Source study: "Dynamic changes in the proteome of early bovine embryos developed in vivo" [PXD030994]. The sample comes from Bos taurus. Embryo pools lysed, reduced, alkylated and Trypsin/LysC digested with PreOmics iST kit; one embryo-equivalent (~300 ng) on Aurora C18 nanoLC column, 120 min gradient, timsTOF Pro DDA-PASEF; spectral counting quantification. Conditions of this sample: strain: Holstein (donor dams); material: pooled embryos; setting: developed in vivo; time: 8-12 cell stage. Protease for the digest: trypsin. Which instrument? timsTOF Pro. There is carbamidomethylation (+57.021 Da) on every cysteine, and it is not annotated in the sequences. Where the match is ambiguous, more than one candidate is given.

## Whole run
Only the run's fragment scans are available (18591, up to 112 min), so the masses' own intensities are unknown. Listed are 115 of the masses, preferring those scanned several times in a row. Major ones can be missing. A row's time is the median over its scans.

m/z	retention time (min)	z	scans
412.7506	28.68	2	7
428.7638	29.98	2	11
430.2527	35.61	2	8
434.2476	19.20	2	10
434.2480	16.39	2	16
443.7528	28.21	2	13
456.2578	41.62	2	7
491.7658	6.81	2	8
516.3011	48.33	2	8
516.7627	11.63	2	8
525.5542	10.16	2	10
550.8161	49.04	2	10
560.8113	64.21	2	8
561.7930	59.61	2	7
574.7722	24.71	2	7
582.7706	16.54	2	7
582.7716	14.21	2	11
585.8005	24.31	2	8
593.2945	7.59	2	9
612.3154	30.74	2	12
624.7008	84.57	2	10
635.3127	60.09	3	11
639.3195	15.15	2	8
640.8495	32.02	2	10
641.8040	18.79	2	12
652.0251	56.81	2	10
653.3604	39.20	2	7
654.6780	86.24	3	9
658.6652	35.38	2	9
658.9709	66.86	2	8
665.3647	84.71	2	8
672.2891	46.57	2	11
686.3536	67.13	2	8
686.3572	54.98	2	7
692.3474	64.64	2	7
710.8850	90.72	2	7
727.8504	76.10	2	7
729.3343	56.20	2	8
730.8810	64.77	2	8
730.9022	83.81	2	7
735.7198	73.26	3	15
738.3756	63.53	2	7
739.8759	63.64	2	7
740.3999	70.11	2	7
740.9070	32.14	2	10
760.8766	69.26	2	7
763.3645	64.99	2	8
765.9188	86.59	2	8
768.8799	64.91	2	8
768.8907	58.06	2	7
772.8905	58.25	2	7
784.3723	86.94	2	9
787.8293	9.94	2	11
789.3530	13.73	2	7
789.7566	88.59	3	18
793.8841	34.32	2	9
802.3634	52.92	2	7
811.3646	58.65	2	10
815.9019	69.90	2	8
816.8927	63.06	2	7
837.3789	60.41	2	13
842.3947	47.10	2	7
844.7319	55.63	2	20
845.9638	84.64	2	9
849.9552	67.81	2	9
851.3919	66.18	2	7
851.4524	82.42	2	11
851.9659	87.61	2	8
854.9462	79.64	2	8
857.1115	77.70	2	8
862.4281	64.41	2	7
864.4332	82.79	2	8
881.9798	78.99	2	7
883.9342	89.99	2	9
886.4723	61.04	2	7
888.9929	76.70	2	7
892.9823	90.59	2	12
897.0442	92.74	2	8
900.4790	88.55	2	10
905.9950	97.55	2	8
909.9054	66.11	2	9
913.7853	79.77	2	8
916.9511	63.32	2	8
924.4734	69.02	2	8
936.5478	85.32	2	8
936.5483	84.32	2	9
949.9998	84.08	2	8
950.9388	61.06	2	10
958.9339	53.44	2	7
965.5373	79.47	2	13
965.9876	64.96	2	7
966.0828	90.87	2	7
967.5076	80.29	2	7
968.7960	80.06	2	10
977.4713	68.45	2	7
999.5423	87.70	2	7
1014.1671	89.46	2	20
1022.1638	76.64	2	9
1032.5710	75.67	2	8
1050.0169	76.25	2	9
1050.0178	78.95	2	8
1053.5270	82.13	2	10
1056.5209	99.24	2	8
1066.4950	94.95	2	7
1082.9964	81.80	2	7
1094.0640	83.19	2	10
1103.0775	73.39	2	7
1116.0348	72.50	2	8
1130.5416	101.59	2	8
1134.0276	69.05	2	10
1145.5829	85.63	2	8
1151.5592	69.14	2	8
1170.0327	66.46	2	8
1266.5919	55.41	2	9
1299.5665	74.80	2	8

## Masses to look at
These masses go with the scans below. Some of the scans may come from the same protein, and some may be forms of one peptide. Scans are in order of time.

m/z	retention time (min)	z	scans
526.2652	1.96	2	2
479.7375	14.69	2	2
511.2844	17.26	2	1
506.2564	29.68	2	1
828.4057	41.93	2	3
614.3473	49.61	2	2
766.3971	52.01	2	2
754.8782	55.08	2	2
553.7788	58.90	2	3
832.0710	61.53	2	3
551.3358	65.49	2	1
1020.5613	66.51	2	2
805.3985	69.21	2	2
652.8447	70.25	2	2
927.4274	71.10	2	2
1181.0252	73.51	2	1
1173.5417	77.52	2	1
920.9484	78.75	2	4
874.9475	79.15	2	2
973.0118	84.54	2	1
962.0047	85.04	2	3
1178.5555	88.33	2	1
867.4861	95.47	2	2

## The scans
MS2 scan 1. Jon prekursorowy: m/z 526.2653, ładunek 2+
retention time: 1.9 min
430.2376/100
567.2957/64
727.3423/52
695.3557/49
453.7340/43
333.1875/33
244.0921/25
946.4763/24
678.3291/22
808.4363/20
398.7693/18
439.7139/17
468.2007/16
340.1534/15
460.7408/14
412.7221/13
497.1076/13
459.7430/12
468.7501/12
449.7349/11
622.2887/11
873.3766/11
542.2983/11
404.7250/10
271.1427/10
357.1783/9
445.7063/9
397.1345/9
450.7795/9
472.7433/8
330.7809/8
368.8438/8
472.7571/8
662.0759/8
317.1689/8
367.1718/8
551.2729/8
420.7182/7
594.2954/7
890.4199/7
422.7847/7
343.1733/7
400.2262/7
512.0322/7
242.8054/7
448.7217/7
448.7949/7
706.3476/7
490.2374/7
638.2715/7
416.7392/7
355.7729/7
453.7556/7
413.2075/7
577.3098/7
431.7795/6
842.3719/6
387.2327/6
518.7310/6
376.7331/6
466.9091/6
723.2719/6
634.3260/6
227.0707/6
Best match: DQLQHPSAR [confident, 99%]
From: Growth/differentiation factor 9 (GDF9, Q9GK68)
Fragment matches: 244.0921 (b2), 333.1875 (y3), 340.1534 (b3-NH3), 357.1783 (b3), 404.7250 (y7(2+)), 413.2075 (y4-NH3), 430.2376 (y4), 459.7430 (y8-H2O(2+)), 468.2007 (b4-NH3), 468.7501 (y8(2+)), 567.2957 (y5), 594.2954 (a5), 622.2887 (b5), 678.3291 (y6-NH3), 695.3557 (y6), 808.4363 (y7)

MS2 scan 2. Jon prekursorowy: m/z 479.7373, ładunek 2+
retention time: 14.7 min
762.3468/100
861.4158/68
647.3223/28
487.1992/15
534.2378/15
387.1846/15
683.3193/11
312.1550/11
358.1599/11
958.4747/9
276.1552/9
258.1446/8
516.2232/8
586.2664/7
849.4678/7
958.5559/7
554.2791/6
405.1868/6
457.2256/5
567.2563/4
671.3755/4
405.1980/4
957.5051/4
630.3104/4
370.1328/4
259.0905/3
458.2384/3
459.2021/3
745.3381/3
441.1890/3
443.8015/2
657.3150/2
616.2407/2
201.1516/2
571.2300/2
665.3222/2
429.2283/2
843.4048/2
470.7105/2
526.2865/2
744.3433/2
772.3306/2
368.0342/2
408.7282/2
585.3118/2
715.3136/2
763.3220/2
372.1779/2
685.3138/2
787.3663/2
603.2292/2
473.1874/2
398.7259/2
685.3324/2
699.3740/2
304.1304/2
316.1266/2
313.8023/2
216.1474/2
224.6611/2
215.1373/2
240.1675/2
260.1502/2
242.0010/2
Best match: PVDLEEEK [confident, 99%]
From: Calmegin (CLGN, Q3SYT6)
Fragment matches: 258.1446 (y2-H2O), 259.0905 (int EE), 276.1552 (y2), 312.1550 (b3), 358.1599 (int DLE), 372.1779 (int LEE), 387.1846 (y3-H2O), 405.1980 (y3), 457.2256 (int VDLE), 487.1992 (int DLEE), 516.2232 (y4-H2O), 526.2865 (a5), 534.2378 (y4), 554.2791 (b5), 647.3223 (y5), 683.3193 (b6), 744.3433 (y6-H2O), 762.3468 (y6), 843.4048 (y7-H2O), 861.4158 (y7), 958.4747 (precursor)

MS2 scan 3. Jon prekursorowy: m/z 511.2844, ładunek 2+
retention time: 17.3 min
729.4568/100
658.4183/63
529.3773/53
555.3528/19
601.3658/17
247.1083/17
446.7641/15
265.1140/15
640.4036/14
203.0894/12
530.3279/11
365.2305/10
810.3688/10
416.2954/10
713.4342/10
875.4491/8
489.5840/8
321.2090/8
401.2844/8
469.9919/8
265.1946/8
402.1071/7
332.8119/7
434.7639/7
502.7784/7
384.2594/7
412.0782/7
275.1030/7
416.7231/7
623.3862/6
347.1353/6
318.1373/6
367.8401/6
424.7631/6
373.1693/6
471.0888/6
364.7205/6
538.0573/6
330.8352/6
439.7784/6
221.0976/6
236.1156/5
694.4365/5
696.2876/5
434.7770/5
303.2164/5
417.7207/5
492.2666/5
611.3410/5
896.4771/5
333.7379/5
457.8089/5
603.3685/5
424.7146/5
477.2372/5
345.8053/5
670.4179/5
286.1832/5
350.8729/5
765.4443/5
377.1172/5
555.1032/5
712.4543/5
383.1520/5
Best match: EYAEIIRK [confident, 99%]
From: E2 ubiquitin-conjugating enzyme (UBE2R2, A0A3Q1MLB6)
Fragment matches: 265.1140 (a2), 265.1946 (y4(2+)), 275.1030 (b2-H2O), 286.1832 (y2-NH3), 303.2164 (y2), 365.2305 (y6(2+)), 416.2954 (y3), 446.7641 (y7(2+)), 502.7784 (precursor-NH3(2+)), 529.3773 (y4), 640.4036 (y5-H2O), 658.4183 (y5), 729.4568 (y6), 875.4491 (b7)

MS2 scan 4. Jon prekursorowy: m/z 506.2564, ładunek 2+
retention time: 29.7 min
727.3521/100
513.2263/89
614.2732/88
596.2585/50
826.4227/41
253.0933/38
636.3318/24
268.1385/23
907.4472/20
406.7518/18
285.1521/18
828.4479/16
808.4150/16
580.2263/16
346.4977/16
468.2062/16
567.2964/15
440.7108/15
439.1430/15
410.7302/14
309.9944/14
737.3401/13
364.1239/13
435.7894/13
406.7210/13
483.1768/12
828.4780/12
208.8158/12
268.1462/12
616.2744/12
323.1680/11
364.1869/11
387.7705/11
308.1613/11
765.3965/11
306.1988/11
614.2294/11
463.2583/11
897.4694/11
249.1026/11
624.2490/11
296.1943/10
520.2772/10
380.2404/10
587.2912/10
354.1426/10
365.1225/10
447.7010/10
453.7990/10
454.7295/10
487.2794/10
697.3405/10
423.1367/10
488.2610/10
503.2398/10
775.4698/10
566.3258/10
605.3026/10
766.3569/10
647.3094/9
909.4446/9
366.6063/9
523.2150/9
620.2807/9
Best match: NAVLTHDEL [confident, 99%]
From: UDP-glucose ceramide glucosyltransferase-like 1 (UGGT2, A0AAA9RVW3)
Fragment matches: 285.1521 (b3), 364.1869 (y6(2+)), 440.7108 (b8(2+)), 483.1768 (int THDE), 513.2263 (y4), 596.2585 (y5-H2O), 614.2732 (y5), 636.3318 (b6), 727.3521 (y6), 808.4150 (y7-H2O), 826.4227 (y7), 897.4694 (y8)

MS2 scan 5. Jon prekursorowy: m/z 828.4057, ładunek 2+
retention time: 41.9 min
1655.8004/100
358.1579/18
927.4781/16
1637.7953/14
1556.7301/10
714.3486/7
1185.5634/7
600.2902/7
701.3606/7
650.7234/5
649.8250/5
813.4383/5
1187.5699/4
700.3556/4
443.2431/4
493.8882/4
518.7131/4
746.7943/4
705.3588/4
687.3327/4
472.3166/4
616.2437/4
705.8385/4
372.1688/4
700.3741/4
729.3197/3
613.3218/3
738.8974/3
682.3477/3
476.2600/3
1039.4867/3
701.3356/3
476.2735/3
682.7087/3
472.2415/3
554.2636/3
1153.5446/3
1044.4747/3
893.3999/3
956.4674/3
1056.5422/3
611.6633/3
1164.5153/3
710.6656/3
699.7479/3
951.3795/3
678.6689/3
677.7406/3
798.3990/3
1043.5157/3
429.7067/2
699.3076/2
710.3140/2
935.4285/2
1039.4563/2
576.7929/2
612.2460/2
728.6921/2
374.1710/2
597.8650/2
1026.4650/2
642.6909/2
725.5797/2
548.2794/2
Best match: VEELEENISHLSEK [confident, 99%]
From: Formin-like protein 2 (FMNL2, A0A3Q1LSX9)
Fragment matches: 358.1579 (b3), 476.2735 (y4), 600.2902 (b5), 613.3218 (y5), 649.8250 (y11(2+)), 682.3477 (y6-H2O), 700.3556 (y6), 705.8385 (y12-NH3(2+)), 714.3486 (y12(2+)), 729.3197 (b6), 813.4383 (y7), 927.4781 (y8), 956.4674 (b8), 1026.4650 (b9-NH3), 1039.4867 (y9-NH3), 1056.5422 (y9), 1185.5634 (y10), 1556.7301 (y13), 1655.8004 (precursor)

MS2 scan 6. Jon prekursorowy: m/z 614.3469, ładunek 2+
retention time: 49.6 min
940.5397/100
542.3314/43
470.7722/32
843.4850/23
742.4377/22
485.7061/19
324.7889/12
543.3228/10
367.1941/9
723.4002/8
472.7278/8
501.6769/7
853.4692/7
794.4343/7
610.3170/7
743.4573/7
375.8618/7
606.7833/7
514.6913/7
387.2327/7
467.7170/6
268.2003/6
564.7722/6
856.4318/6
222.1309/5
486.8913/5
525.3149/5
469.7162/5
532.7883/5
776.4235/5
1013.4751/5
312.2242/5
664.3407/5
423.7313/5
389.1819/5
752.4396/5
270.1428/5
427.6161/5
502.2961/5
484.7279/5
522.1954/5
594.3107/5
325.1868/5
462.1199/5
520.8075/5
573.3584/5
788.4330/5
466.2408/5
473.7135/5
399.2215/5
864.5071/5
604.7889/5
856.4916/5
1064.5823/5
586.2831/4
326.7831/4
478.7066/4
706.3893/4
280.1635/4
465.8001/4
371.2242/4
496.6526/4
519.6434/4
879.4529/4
Best match: STVPTSLPNLAK [fairly confident, 90%]
From: Neurogenic locus notch homolog protein 2 (Notch2, A0A895KW45)
Fragment matches: 270.1428 (b3-H2O), 325.1868 (int LPN), 367.1941 (b4-H2O), 399.2215 (int TVPT), 470.7722 (y9(2+)), 610.3170 (int PTSLPN), 742.4377 (y7), 843.4850 (y8), 879.4529 (b9-H2O), 940.5397 (y9)

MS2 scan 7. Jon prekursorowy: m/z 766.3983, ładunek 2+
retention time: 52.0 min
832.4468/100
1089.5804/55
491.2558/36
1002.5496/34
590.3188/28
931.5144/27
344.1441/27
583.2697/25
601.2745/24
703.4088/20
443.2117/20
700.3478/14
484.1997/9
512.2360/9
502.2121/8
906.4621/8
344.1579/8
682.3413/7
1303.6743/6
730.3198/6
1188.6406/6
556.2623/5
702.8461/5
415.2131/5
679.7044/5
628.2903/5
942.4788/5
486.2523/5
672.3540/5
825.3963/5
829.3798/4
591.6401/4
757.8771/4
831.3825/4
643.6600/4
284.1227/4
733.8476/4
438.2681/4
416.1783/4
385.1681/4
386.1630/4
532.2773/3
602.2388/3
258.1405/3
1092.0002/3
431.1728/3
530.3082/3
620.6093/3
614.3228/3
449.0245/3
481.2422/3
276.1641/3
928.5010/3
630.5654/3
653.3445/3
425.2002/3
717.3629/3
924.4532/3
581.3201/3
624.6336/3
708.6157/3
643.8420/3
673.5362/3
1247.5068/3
Best match: VEDVSAVEIVGGTTR [confident, 99%]
From: Heat shock protein 105 kDa (HSPH1, Q0IIM3)
Fragment matches: 258.1405 (int VSA), 276.1641 (y2), 344.1441 (b3), 415.2131 (a4), 425.2002 (b4-H2O), 431.1728 (int EDVS), 443.2117 (b4), 491.2558 (y5), 512.2360 (b5-H2O), 583.2697 (b6-H2O), 590.3188 (y6), 601.2745 (b6), 643.8420 (y13-NH3(2+)), 672.3540 (a7), 682.3413 (b7-H2O), 700.3478 (b7), 703.4088 (y7), 757.8771 (precursor-NH3(2+)), 829.3798 (b8), 832.4468 (y8), 924.4532 (b9-H2O), 931.5144 (y9), 942.4788 (b9), 1002.5496 (y10), 1089.5804 (y11), 1188.6406 (y12), 1303.6743 (y13)

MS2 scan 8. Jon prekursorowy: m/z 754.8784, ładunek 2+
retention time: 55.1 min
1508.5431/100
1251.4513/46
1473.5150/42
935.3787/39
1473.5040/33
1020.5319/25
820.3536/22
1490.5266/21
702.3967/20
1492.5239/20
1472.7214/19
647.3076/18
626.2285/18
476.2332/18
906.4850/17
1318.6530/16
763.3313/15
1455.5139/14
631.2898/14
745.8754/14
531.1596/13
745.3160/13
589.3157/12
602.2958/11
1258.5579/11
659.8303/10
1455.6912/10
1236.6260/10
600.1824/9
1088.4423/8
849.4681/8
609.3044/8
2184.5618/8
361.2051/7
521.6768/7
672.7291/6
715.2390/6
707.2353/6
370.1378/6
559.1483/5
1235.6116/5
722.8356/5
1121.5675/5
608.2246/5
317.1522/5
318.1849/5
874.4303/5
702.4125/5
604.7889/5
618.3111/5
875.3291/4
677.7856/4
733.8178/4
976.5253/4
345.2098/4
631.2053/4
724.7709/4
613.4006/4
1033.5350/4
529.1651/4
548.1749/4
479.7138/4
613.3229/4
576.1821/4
Best match: ATTNTNGFLIDVDK [confident, 99%]
From: Tissue factor (F3, P30931)
Fragment matches: 361.2051 (y3), 476.2332 (y4), 589.3157 (y5), 609.3044 (y11-H2O(2+)), 618.3111 (y11(2+)), 659.8303 (y12-H2O(2+)), 702.3967 (y6), 745.8754 (precursor-H2O(2+)), 849.4681 (y7), 906.4850 (y8), 1020.5319 (y9), 1033.5350 (b10), 1121.5675 (y10), 1235.6116 (y11), 1318.6530 (y12-H2O)

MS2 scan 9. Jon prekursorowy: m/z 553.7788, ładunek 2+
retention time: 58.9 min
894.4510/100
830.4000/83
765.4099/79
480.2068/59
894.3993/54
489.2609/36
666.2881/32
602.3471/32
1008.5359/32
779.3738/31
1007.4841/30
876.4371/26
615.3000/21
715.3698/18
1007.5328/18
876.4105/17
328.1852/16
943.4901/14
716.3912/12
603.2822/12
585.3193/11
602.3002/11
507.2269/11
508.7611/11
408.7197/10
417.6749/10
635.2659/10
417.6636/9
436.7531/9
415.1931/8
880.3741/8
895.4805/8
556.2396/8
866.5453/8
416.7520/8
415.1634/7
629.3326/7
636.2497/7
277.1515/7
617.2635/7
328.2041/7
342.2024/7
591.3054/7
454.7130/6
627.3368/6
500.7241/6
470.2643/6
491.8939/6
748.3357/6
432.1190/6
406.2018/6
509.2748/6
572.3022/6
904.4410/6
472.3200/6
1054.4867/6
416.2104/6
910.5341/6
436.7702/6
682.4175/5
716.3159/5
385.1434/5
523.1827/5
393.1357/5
Best match: VLDLWDM[+15.9949]AK [confident, 99%]
From: LDL receptor related protein associated protein 1 (LRPAP1, A0A3Q1MD85)
Fragment matches: 328.1852 (b3), 342.2024 (int LDL), 415.1931 (int DLW), 416.2104 (y4-CH4SO), 480.2068 (y4), 666.2881 (y5), 715.3698 (y6-CH4SO), 779.3738 (y6), 830.4000 (y7-CH4SO), 894.3993 (y7), 943.4901 (y8-CH4SO), 1007.4841 (y8)

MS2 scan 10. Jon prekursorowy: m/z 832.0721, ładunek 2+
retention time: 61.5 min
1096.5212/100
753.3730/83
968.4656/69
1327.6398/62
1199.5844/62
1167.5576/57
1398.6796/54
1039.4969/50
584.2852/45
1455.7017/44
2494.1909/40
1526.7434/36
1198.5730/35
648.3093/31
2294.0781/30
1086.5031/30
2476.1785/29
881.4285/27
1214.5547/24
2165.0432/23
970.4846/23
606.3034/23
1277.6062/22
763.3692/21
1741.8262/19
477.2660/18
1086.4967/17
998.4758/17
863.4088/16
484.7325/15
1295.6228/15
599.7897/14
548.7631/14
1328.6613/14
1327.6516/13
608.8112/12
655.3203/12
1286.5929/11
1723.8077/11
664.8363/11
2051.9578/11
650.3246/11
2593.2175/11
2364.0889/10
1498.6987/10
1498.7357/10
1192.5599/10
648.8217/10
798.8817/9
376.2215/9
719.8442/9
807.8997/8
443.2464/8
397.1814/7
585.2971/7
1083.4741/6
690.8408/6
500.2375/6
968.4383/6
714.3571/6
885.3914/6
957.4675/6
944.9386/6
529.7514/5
Best match: none found
A peptide near this m/z would explain some peaks: LSELDDRADALQAGASQFETSAAK (3+, m/z 832.07): 376.2215 (y4), 443.2464 (b4), 477.2660 (y5), 753.3730 (y7), 968.4656 (y9), 1086.5031 (b10), 1096.5212 (y11), 1167.5576 (y12), 1199.5844 (b11), 1295.6228 (y13), 1327.6516 (b12), 1398.6796 (b13), 1455.7017 (b14), 1526.7434 (b15), 1741.8262 (b17), 2051.9578 (y20), 2165.0432 (y21), 2294.0781 (y22)

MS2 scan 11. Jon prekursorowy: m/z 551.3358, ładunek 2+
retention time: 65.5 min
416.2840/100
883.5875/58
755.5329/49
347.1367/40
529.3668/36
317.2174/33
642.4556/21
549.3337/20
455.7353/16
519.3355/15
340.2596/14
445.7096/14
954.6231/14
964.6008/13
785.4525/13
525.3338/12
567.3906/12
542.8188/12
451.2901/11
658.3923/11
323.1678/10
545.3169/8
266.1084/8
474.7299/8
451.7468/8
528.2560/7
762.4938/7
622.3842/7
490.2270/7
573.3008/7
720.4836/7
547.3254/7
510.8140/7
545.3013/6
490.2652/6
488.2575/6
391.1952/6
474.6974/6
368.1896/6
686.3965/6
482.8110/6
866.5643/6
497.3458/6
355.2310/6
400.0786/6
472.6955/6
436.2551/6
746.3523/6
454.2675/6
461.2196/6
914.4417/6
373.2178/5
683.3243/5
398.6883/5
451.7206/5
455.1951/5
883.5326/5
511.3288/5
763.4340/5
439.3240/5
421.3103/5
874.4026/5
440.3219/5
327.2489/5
Best match: M[+15.9949]AQLLIVLGK [confident, 99%]
From: UDP-glucose ceramide glucosyltransferase-like 1 (UGGT2, A0AAA9RVW3)
Fragment matches: 317.2174 (y3), 340.2596 (int LLI), 347.1367 (b3), 355.2310 (int QLL), 416.2840 (y4), 439.3240 (int LLIV), 519.3355 (precursor-CH4SO(2+)), 529.3668 (y5), 542.8188 (precursor-NH3(2+)), 573.3008 (b5), 622.3842 (b6-CH4SO), 642.4556 (y6), 658.3923 (a6), 686.3965 (b6), 755.5329 (y7), 785.4525 (b7), 866.5643 (y8-NH3), 883.5875 (y8), 954.6231 (y9)

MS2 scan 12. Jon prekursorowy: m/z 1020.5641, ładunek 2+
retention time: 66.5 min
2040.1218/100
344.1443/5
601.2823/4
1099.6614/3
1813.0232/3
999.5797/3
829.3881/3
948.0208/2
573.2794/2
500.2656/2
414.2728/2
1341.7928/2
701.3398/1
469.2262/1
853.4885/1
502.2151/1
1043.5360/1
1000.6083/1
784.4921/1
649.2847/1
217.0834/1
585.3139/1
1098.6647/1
Against scan 7, the neutral mass is about 508.33 Da heavier. The peaks in common include that scan's b3, b6 and b8. Shifted by that mass: that scan's y2 to 784.4921 (y7 here), y5 to 999.5797 (y10 here), y6 to 1098.6647 (y11 here).
Best match: VEDVSAVEIVGGTTRIPAVK [fairly confident, 90%]
From: Heat shock protein 105 kDa (HSPH1, Q0IIM3)
Fragment matches: 344.1443 (b3), 414.2728 (y4), 601.2823 (b6), 784.4921 (y7), 829.3881 (b8), 999.5797 (y10), 1098.6647 (y11), 2040.1218 (precursor)

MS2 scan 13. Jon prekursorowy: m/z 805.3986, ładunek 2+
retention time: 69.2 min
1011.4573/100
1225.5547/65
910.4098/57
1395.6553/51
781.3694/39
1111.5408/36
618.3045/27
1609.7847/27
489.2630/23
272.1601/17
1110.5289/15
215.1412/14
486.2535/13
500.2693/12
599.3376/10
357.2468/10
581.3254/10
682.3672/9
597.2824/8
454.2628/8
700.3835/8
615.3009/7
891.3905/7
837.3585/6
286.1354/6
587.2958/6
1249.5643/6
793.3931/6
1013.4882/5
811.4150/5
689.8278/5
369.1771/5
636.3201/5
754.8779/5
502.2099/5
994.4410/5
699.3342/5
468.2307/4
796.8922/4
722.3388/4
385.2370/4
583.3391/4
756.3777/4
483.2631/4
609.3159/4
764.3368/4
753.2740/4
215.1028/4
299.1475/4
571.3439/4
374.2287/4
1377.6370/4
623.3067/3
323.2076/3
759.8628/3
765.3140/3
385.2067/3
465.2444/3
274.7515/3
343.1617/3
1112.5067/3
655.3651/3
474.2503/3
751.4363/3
Best match: TIGLDVTEYEDNLK [confident, 99%]
From: Electron transfer flavoprotein-ubiquinone oxidoreductase, mitochondrial (ETFDH, Q2KIG0)
Fragment matches: 215.1028 (int DV), 215.1412 (b2), 272.1601 (b3), 343.1617 (int DNL), 385.2067 (int GLDV), 489.2630 (y4), 500.2693 (b5), 571.3439 (a6), 581.3254 (b6-H2O), 599.3376 (b6), 618.3045 (y5), 682.3672 (b7-H2O), 689.8278 (y12-NH3(2+)), 700.3835 (b7), 754.8779 (y13(2+)), 764.3368 (y6-NH3), 781.3694 (y6), 796.8922 (precursor-NH3(2+)), 811.4150 (b8-H2O), 910.4098 (y7), 994.4410 (y8-NH3), 1011.4573 (y8), 1110.5289 (y9), 1225.5547 (y10), 1377.6370 (y12-H2O), 1395.6553 (y12), 1609.7847 (precursor)

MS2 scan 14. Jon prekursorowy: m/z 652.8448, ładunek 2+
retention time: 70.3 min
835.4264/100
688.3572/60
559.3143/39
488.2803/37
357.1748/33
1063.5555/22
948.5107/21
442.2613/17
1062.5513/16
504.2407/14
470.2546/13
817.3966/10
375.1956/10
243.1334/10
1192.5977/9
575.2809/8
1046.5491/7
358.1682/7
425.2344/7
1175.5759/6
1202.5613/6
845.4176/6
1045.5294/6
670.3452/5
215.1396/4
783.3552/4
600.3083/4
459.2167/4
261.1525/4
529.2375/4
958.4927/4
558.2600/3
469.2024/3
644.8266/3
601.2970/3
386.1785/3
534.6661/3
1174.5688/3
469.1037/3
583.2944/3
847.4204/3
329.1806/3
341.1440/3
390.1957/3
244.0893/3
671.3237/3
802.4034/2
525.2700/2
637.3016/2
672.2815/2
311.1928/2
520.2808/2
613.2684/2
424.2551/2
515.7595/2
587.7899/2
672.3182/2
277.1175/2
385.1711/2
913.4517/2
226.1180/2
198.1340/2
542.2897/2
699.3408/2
Best match: FLNLAENDIQK [fairly confident, 95%]
From: Lymphocyte cytosolic protein 2 (LCP2, A0AAA9TYH7)
Fragment matches: 261.1525 (b2), 357.1748 (int DIQ), 358.1682 (b3-NH3), 375.1956 (b3), 488.2803 (b4), 542.2897 (b5-NH3), 559.3143 (b5), 670.3452 (b6-H2O), 671.3237 (b6-NH3), 688.3572 (b6), 802.4034 (b7), 817.3966 (y7), 913.4517 (y8-NH3)

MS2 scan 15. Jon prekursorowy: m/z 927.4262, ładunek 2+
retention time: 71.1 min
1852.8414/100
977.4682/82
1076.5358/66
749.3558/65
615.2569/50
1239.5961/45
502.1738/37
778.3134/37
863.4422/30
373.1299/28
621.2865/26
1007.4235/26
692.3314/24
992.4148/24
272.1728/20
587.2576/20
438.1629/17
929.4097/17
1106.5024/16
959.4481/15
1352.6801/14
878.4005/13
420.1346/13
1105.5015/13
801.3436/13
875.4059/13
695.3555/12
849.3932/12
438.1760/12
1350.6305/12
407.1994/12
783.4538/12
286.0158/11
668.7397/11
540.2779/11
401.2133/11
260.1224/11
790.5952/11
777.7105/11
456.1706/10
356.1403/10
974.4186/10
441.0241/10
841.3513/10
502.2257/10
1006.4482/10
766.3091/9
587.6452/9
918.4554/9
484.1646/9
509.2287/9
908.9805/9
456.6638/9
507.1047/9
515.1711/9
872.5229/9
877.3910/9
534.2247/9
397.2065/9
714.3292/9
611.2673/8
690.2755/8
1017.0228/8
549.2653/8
Best match: GDEAELYVDIGAYGEPR [confident, 99%]
From: Delta(24)-sterol reductase (DHCR24, A0A3Q1M7E0)
Fragment matches: 272.1728 (y2), 373.1299 (b4), 401.2133 (y3), 484.1646 (b5-H2O), 502.1738 (b5), 615.2569 (b6), 692.3314 (y6), 749.3558 (y7), 778.3134 (b7), 849.3932 (a8), 877.3910 (b8), 959.4481 (y9-H2O), 974.4186 (b9-H2O), 977.4682 (y9), 992.4148 (b9), 1076.5358 (y10), 1105.5015 (b10), 1106.5024 (b10 M+1), 1239.5961 (y11), 1352.6801 (y12)

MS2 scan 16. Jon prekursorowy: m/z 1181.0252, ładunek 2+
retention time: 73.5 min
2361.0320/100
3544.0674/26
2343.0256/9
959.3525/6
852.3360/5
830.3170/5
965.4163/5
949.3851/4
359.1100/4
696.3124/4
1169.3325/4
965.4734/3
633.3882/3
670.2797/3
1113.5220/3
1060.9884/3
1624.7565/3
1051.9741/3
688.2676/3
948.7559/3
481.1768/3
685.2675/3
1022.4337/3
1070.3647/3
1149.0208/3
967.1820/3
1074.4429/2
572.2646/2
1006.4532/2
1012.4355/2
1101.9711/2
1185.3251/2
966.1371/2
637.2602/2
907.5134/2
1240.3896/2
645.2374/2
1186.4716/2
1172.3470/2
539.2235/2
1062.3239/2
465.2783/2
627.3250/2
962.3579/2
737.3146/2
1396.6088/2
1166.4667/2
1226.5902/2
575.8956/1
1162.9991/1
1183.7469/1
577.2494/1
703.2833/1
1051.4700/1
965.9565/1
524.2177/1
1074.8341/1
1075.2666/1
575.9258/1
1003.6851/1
Best match: LM[+15.9949]SSNSTDLPLNIECFM[+15.9949]NDK [fairly confident, 90%]
From: Heat shock protein 105 kDa (HSPH1, Q0IIM3)
Fragment matches: 572.2646 (b6-CH4SO), 670.2797 (y5), 737.3146 (b7), 830.3170 (y6), 852.3360 (b8), 959.3525 (y7), 965.4163 (b9), 1149.0208 (precursor-CH4SO(2+)), 1186.4716 (y9), 1396.6088 (y11), 2361.0320 (precursor)

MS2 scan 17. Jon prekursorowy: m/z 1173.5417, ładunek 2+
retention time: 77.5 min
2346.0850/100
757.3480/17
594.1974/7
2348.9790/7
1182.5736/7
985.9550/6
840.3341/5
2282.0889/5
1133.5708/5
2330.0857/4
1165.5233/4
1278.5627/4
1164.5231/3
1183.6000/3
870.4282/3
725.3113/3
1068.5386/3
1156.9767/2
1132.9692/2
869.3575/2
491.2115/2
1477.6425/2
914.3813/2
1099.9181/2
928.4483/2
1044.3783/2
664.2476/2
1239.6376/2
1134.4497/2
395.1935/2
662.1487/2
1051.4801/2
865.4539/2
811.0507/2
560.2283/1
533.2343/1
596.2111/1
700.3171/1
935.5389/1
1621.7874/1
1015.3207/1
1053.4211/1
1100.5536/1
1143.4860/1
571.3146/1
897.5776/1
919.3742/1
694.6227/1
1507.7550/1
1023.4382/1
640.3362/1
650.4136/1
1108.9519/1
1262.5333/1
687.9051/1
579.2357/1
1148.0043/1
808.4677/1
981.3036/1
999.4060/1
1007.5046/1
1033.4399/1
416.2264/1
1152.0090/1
Best match: FVEDSFDPNINPTIGASFM[+15.9949]TK [fairly confident, 90%]
From: RAB22A, member RAS oncogene family (RAB22A, F1MHP4)
Fragment matches: 395.1935 (y3), 491.2115 (b4), 560.2283 (b5-H2O), 725.3113 (b6), 757.3480 (y7), 840.3341 (b7), 870.4282 (y8), 919.3742 (b8-H2O), 928.4483 (y17(2+)), 985.9550 (y18(2+)), 1033.4399 (b9-H2O), 1068.5386 (y10), 1164.5231 (b10), 1165.5233 (b10 M+1), 1182.5736 (y11), 1278.5627 (b11), 1621.7874 (y15), 2346.0850 (precursor)

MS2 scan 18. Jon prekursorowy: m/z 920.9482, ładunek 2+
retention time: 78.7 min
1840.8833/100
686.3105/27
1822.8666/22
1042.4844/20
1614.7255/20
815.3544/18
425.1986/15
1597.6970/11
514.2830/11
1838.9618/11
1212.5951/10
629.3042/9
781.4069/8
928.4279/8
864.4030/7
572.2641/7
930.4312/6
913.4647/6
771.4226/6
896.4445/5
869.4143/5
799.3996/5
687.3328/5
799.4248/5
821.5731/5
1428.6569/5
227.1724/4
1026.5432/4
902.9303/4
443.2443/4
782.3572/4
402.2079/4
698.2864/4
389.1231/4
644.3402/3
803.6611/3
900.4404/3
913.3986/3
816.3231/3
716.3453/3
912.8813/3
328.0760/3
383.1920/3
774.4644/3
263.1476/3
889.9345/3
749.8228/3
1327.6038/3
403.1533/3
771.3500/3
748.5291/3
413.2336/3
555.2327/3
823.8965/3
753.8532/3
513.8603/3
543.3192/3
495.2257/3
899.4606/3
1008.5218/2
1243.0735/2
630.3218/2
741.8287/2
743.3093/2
Best match: LLADTDGLNLENFYDK [confident, 99%]
From: Calmegin (CLGN, Q3SYT6)
Fragment matches: 227.1724 (b2), 413.2336 (b4), 425.1986 (y3), 514.2830 (b5), 555.2327 (y4-NH3), 572.2641 (y4), 629.3042 (b6), 686.3105 (y5), 771.4226 (a8), 781.4069 (b8-H2O), 799.4248 (b8), 815.3544 (y6), 864.4030 (y15(2+)), 896.4445 (b9-NH3), 913.4647 (b9), 928.4279 (y7), 1008.5218 (b10-H2O), 1026.5432 (b10), 1042.4844 (y8), 1212.5951 (y10), 1327.6038 (y11), 1428.6569 (y12), 1597.6970 (y14-NH3), 1614.7255 (y14), 1840.8833 (precursor)

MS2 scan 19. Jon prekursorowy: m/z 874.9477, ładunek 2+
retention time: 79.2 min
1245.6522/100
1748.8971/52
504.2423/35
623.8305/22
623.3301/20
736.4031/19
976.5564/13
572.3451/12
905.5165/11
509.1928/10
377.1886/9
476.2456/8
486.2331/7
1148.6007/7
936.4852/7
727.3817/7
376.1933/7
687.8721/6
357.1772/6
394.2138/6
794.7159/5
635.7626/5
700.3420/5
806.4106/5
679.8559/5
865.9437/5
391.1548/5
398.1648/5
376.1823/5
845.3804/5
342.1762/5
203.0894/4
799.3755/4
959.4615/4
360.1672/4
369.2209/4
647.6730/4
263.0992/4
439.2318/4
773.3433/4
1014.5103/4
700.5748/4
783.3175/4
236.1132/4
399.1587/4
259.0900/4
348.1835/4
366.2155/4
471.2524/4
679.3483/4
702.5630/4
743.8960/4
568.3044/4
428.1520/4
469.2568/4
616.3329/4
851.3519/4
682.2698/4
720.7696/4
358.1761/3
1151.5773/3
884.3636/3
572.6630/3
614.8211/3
Best match: FDIQPGDAGLYINGLR [fairly confident, 90%]
From: UDP-glucose ceramide glucosyltransferase-like 1 (UGGT2, A0AAA9RVW3)
Fragment matches: 263.0992 (b2), 357.1772 (int DIQ), 358.1761 (b3-H2O), 376.1823 (b3), 398.1648 (int QPGD), 476.2456 (a4), 486.2331 (b4-H2O), 504.2423 (b4), 572.3451 (y5), 614.8211 (y12-NH3(2+)), 623.3301 (y12(2+)), 623.8305 (y12(2+) M+1), 743.8960 (y14(2+)), 773.3433 (b7), 865.9437 (precursor-H2O(2+)), 905.5165 (y8), 976.5564 (y9), 1148.6007 (y11), 1245.6522 (y12), 1748.8971 (precursor)

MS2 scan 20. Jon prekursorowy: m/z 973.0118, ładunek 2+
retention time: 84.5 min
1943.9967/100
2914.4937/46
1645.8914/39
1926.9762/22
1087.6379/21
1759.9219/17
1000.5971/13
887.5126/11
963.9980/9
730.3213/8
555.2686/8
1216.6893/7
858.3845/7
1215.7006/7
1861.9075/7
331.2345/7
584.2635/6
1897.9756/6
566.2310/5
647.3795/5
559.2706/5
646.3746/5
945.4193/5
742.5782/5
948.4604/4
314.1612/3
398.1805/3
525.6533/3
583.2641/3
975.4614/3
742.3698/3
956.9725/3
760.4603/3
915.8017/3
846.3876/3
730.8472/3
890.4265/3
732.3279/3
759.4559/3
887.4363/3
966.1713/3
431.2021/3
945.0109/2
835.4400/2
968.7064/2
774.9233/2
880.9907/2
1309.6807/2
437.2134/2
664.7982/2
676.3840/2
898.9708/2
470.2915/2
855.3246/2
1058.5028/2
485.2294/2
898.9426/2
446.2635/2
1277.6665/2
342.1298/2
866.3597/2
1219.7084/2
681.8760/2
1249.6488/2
Best match: GQNPWFQSIQIDTVAIK [confident, 99%]
From: SLC3A2 protein (SLC3A2, Q08DL0)
Fragment matches: 331.2345 (y3), 398.1805 (int NPW), 555.2686 (a5), 566.2310 (b5-NH3), 583.2641 (b5), 646.3746 (y6), 681.8760 (y12(2+)), 730.3213 (b6), 759.4559 (y7), 774.9233 (y13(2+)), 858.3845 (b7), 887.5126 (y8), 945.4193 (b8), 963.9980 (precursor-H2O(2+)), 1000.5971 (y9), 1058.5028 (b9), 1087.6379 (y10), 1215.7006 (y11), 1645.8914 (y14), 1759.9219 (y15)

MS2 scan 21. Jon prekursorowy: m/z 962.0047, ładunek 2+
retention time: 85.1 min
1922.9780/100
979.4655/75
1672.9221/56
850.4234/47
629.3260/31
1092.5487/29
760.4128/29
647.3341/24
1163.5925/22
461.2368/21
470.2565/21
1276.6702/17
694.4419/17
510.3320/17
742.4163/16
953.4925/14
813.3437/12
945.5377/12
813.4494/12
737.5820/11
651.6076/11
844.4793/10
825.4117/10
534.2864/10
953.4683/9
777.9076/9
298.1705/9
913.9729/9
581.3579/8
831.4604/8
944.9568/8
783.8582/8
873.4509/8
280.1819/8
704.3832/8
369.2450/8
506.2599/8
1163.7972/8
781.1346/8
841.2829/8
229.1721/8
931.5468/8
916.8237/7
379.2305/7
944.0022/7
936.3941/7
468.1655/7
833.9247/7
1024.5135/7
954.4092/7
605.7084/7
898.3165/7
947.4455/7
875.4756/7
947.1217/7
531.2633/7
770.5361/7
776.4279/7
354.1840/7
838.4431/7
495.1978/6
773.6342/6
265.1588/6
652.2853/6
Best match: YSPLSVLAIEPDGSIAYK [fairly confident, 90%]
From: Growth/differentiation factor 9 (GDF9, Q9GK68)
Fragment matches: 461.2368 (b4), 581.3579 (int PLSVLA), 629.3260 (b6-H2O), 647.3341 (b6), 742.4163 (b7-H2O), 760.4128 (b7), 813.4494 (b8-H2O), 831.4604 (b8), 850.4234 (y8), 953.4925 (precursor-NH3(2+)), 979.4655 (y9), 1092.5487 (y10), 1163.5925 (y11), 1276.6702 (y12)

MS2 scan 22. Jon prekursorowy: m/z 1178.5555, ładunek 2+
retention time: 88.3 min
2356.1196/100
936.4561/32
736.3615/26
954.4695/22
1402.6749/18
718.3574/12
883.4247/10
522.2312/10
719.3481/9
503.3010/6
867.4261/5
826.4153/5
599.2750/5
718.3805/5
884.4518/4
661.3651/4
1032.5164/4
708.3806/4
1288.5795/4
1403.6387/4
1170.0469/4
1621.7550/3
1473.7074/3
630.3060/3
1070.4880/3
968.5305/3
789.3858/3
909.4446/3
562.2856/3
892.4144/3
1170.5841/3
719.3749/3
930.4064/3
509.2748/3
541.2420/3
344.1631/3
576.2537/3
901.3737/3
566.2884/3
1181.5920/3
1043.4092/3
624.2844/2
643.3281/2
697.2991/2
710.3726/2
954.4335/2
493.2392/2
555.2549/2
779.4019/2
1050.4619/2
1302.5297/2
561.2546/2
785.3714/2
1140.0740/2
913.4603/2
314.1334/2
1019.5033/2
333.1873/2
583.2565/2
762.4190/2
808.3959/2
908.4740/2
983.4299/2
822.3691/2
Best match: FM[+15.9949]VQTIFAPPNISDM[+15.9949]EAVWK [fairly confident, 90%]
From: Vesicle-associated membrane protein-associated protein A (VAPA, Q0VCY1)
Fragment matches: 333.1873 (y2), 503.3010 (y4), 522.2312 (b4), 718.3574 (b6-H2O), 719.3481 (b6-NH3), 736.3615 (b6), 867.4261 (y15(2+)), 883.4247 (b7), 909.4446 (y16-NH3(2+)), 936.4561 (b8-H2O), 954.4695 (b8), 1170.0469 (precursor-NH3(2+)), 1288.5795 (y11-NH3), 1402.6749 (y12), 1473.7074 (y13), 2356.1196 (precursor)

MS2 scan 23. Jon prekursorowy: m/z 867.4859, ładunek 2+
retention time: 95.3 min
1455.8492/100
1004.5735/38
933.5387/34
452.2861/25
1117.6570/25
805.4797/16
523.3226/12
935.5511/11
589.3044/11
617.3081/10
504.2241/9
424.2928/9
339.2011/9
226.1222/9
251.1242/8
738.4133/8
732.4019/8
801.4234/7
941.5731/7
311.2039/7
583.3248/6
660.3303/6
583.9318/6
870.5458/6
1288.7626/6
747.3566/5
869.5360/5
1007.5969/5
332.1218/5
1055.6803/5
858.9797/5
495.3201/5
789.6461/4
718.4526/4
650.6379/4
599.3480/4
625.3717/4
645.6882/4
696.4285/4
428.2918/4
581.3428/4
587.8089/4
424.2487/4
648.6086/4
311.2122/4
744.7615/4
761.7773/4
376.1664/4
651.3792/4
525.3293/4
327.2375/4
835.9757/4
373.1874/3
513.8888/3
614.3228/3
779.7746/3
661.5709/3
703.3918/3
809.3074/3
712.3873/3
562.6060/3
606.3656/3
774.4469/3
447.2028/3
Best match: FMPAGLIAGASLLM[+15.9949]VVK [confident, 99%]
From: Transmembrane protein 14C (TMEM14C, Q3ZCI1)
Fragment matches: 327.2375 (y3-H2O), 339.2011 (int PAGL), 376.1664 (b3), 447.2028 (b4), 452.2861 (int PAGLI), 504.2241 (b5), 523.3226 (int PAGLIA), 617.3081 (b6), 712.3873 (b7-H2O), 718.4526 (y6), 801.4234 (b8), 805.4797 (y7), 869.5360 (y9-CH4SO), 870.5458 (y9-CH4SO M+1), 933.5387 (y9), 1004.5735 (y10), 1117.6570 (y11), 1455.8492 (y15)

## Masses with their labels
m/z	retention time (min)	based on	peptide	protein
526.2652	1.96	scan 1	DQLQHPSAR	GDF9
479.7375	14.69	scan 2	PVDLEEEK	CLGN
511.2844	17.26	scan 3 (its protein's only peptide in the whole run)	EYAEIIRK	UBE2R2 (rests on one peptide)
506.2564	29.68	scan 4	NAVLTHDEL	UGGT2
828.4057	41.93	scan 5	VEELEENISHLSEK	FMNL2
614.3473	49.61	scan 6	STVPTSLPNLAK	Notch2
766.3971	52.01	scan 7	VEDVSAVEIVGGTTR	HSPH1
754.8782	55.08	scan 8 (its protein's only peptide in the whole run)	ATTNTNGFLIDVDK	F3 (rests on one peptide)
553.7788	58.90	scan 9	VLDLWDM[+15.9949]AK	LRPAP1
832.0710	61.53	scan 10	unknown	-
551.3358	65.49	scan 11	M[+15.9949]AQLLIVLGK	UGGT2
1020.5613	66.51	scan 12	VEDVSAVEIVGGTTRIPAVK	HSPH1
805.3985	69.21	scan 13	TIGLDVTEYEDNLK	ETFDH
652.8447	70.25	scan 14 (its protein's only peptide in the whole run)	FLNLAENDIQK	LCP2 (rests on one peptide)
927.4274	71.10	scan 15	GDEAELYVDIGAYGEPR	DHCR24
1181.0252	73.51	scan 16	LM[+15.9949]SSNSTDLPLNIECFM[+15.9949]NDK	HSPH1
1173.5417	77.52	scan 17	FVEDSFDPNINPTIGASFM[+15.9949]TK	RAB22A
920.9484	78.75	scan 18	LLADTDGLNLENFYDK	CLGN
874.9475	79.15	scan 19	FDIQPGDAGLYINGLR	UGGT2
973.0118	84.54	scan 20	GQNPWFQSIQIDTVAIK	SLC3A2
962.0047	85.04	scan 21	YSPLSVLAIEPDGSIAYK	GDF9
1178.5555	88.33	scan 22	FM[+15.9949]VQTIFAPPNISDM[+15.9949]EAVWK	VAPA
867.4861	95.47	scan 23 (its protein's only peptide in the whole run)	FMPAGLIAGASLLM[+15.9949]VVK	TMEM14C (rests on one peptide)

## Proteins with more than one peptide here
- Scans 1 and 21: 2 peptides of Growth/differentiation factor 9 (GDF9, Q9GK68). These scans cover residues 242-250 and 423-440 of its 453 residues.
- Scans 2 and 18: 2 peptides of Calmegin (CLGN, Q3SYT6). These scans cover residues 154-169 and 529-536 of its 606 residues.
- Scans 4, 11 and 19: 3 peptides of UDP-glucose ceramide glucosyltransferase-like 1 (UGGT2, A0AAA9RVW3). These scans cover residues 368-383, 978-987 and 1509-1517 of its 1517 residues.
- Scans 7, 12 and 16: 3 peptides of Heat shock protein 105 kDa (HSPH1, Q0IIM3). These scans cover residues 276-295 and 332-351 of its 859 residues.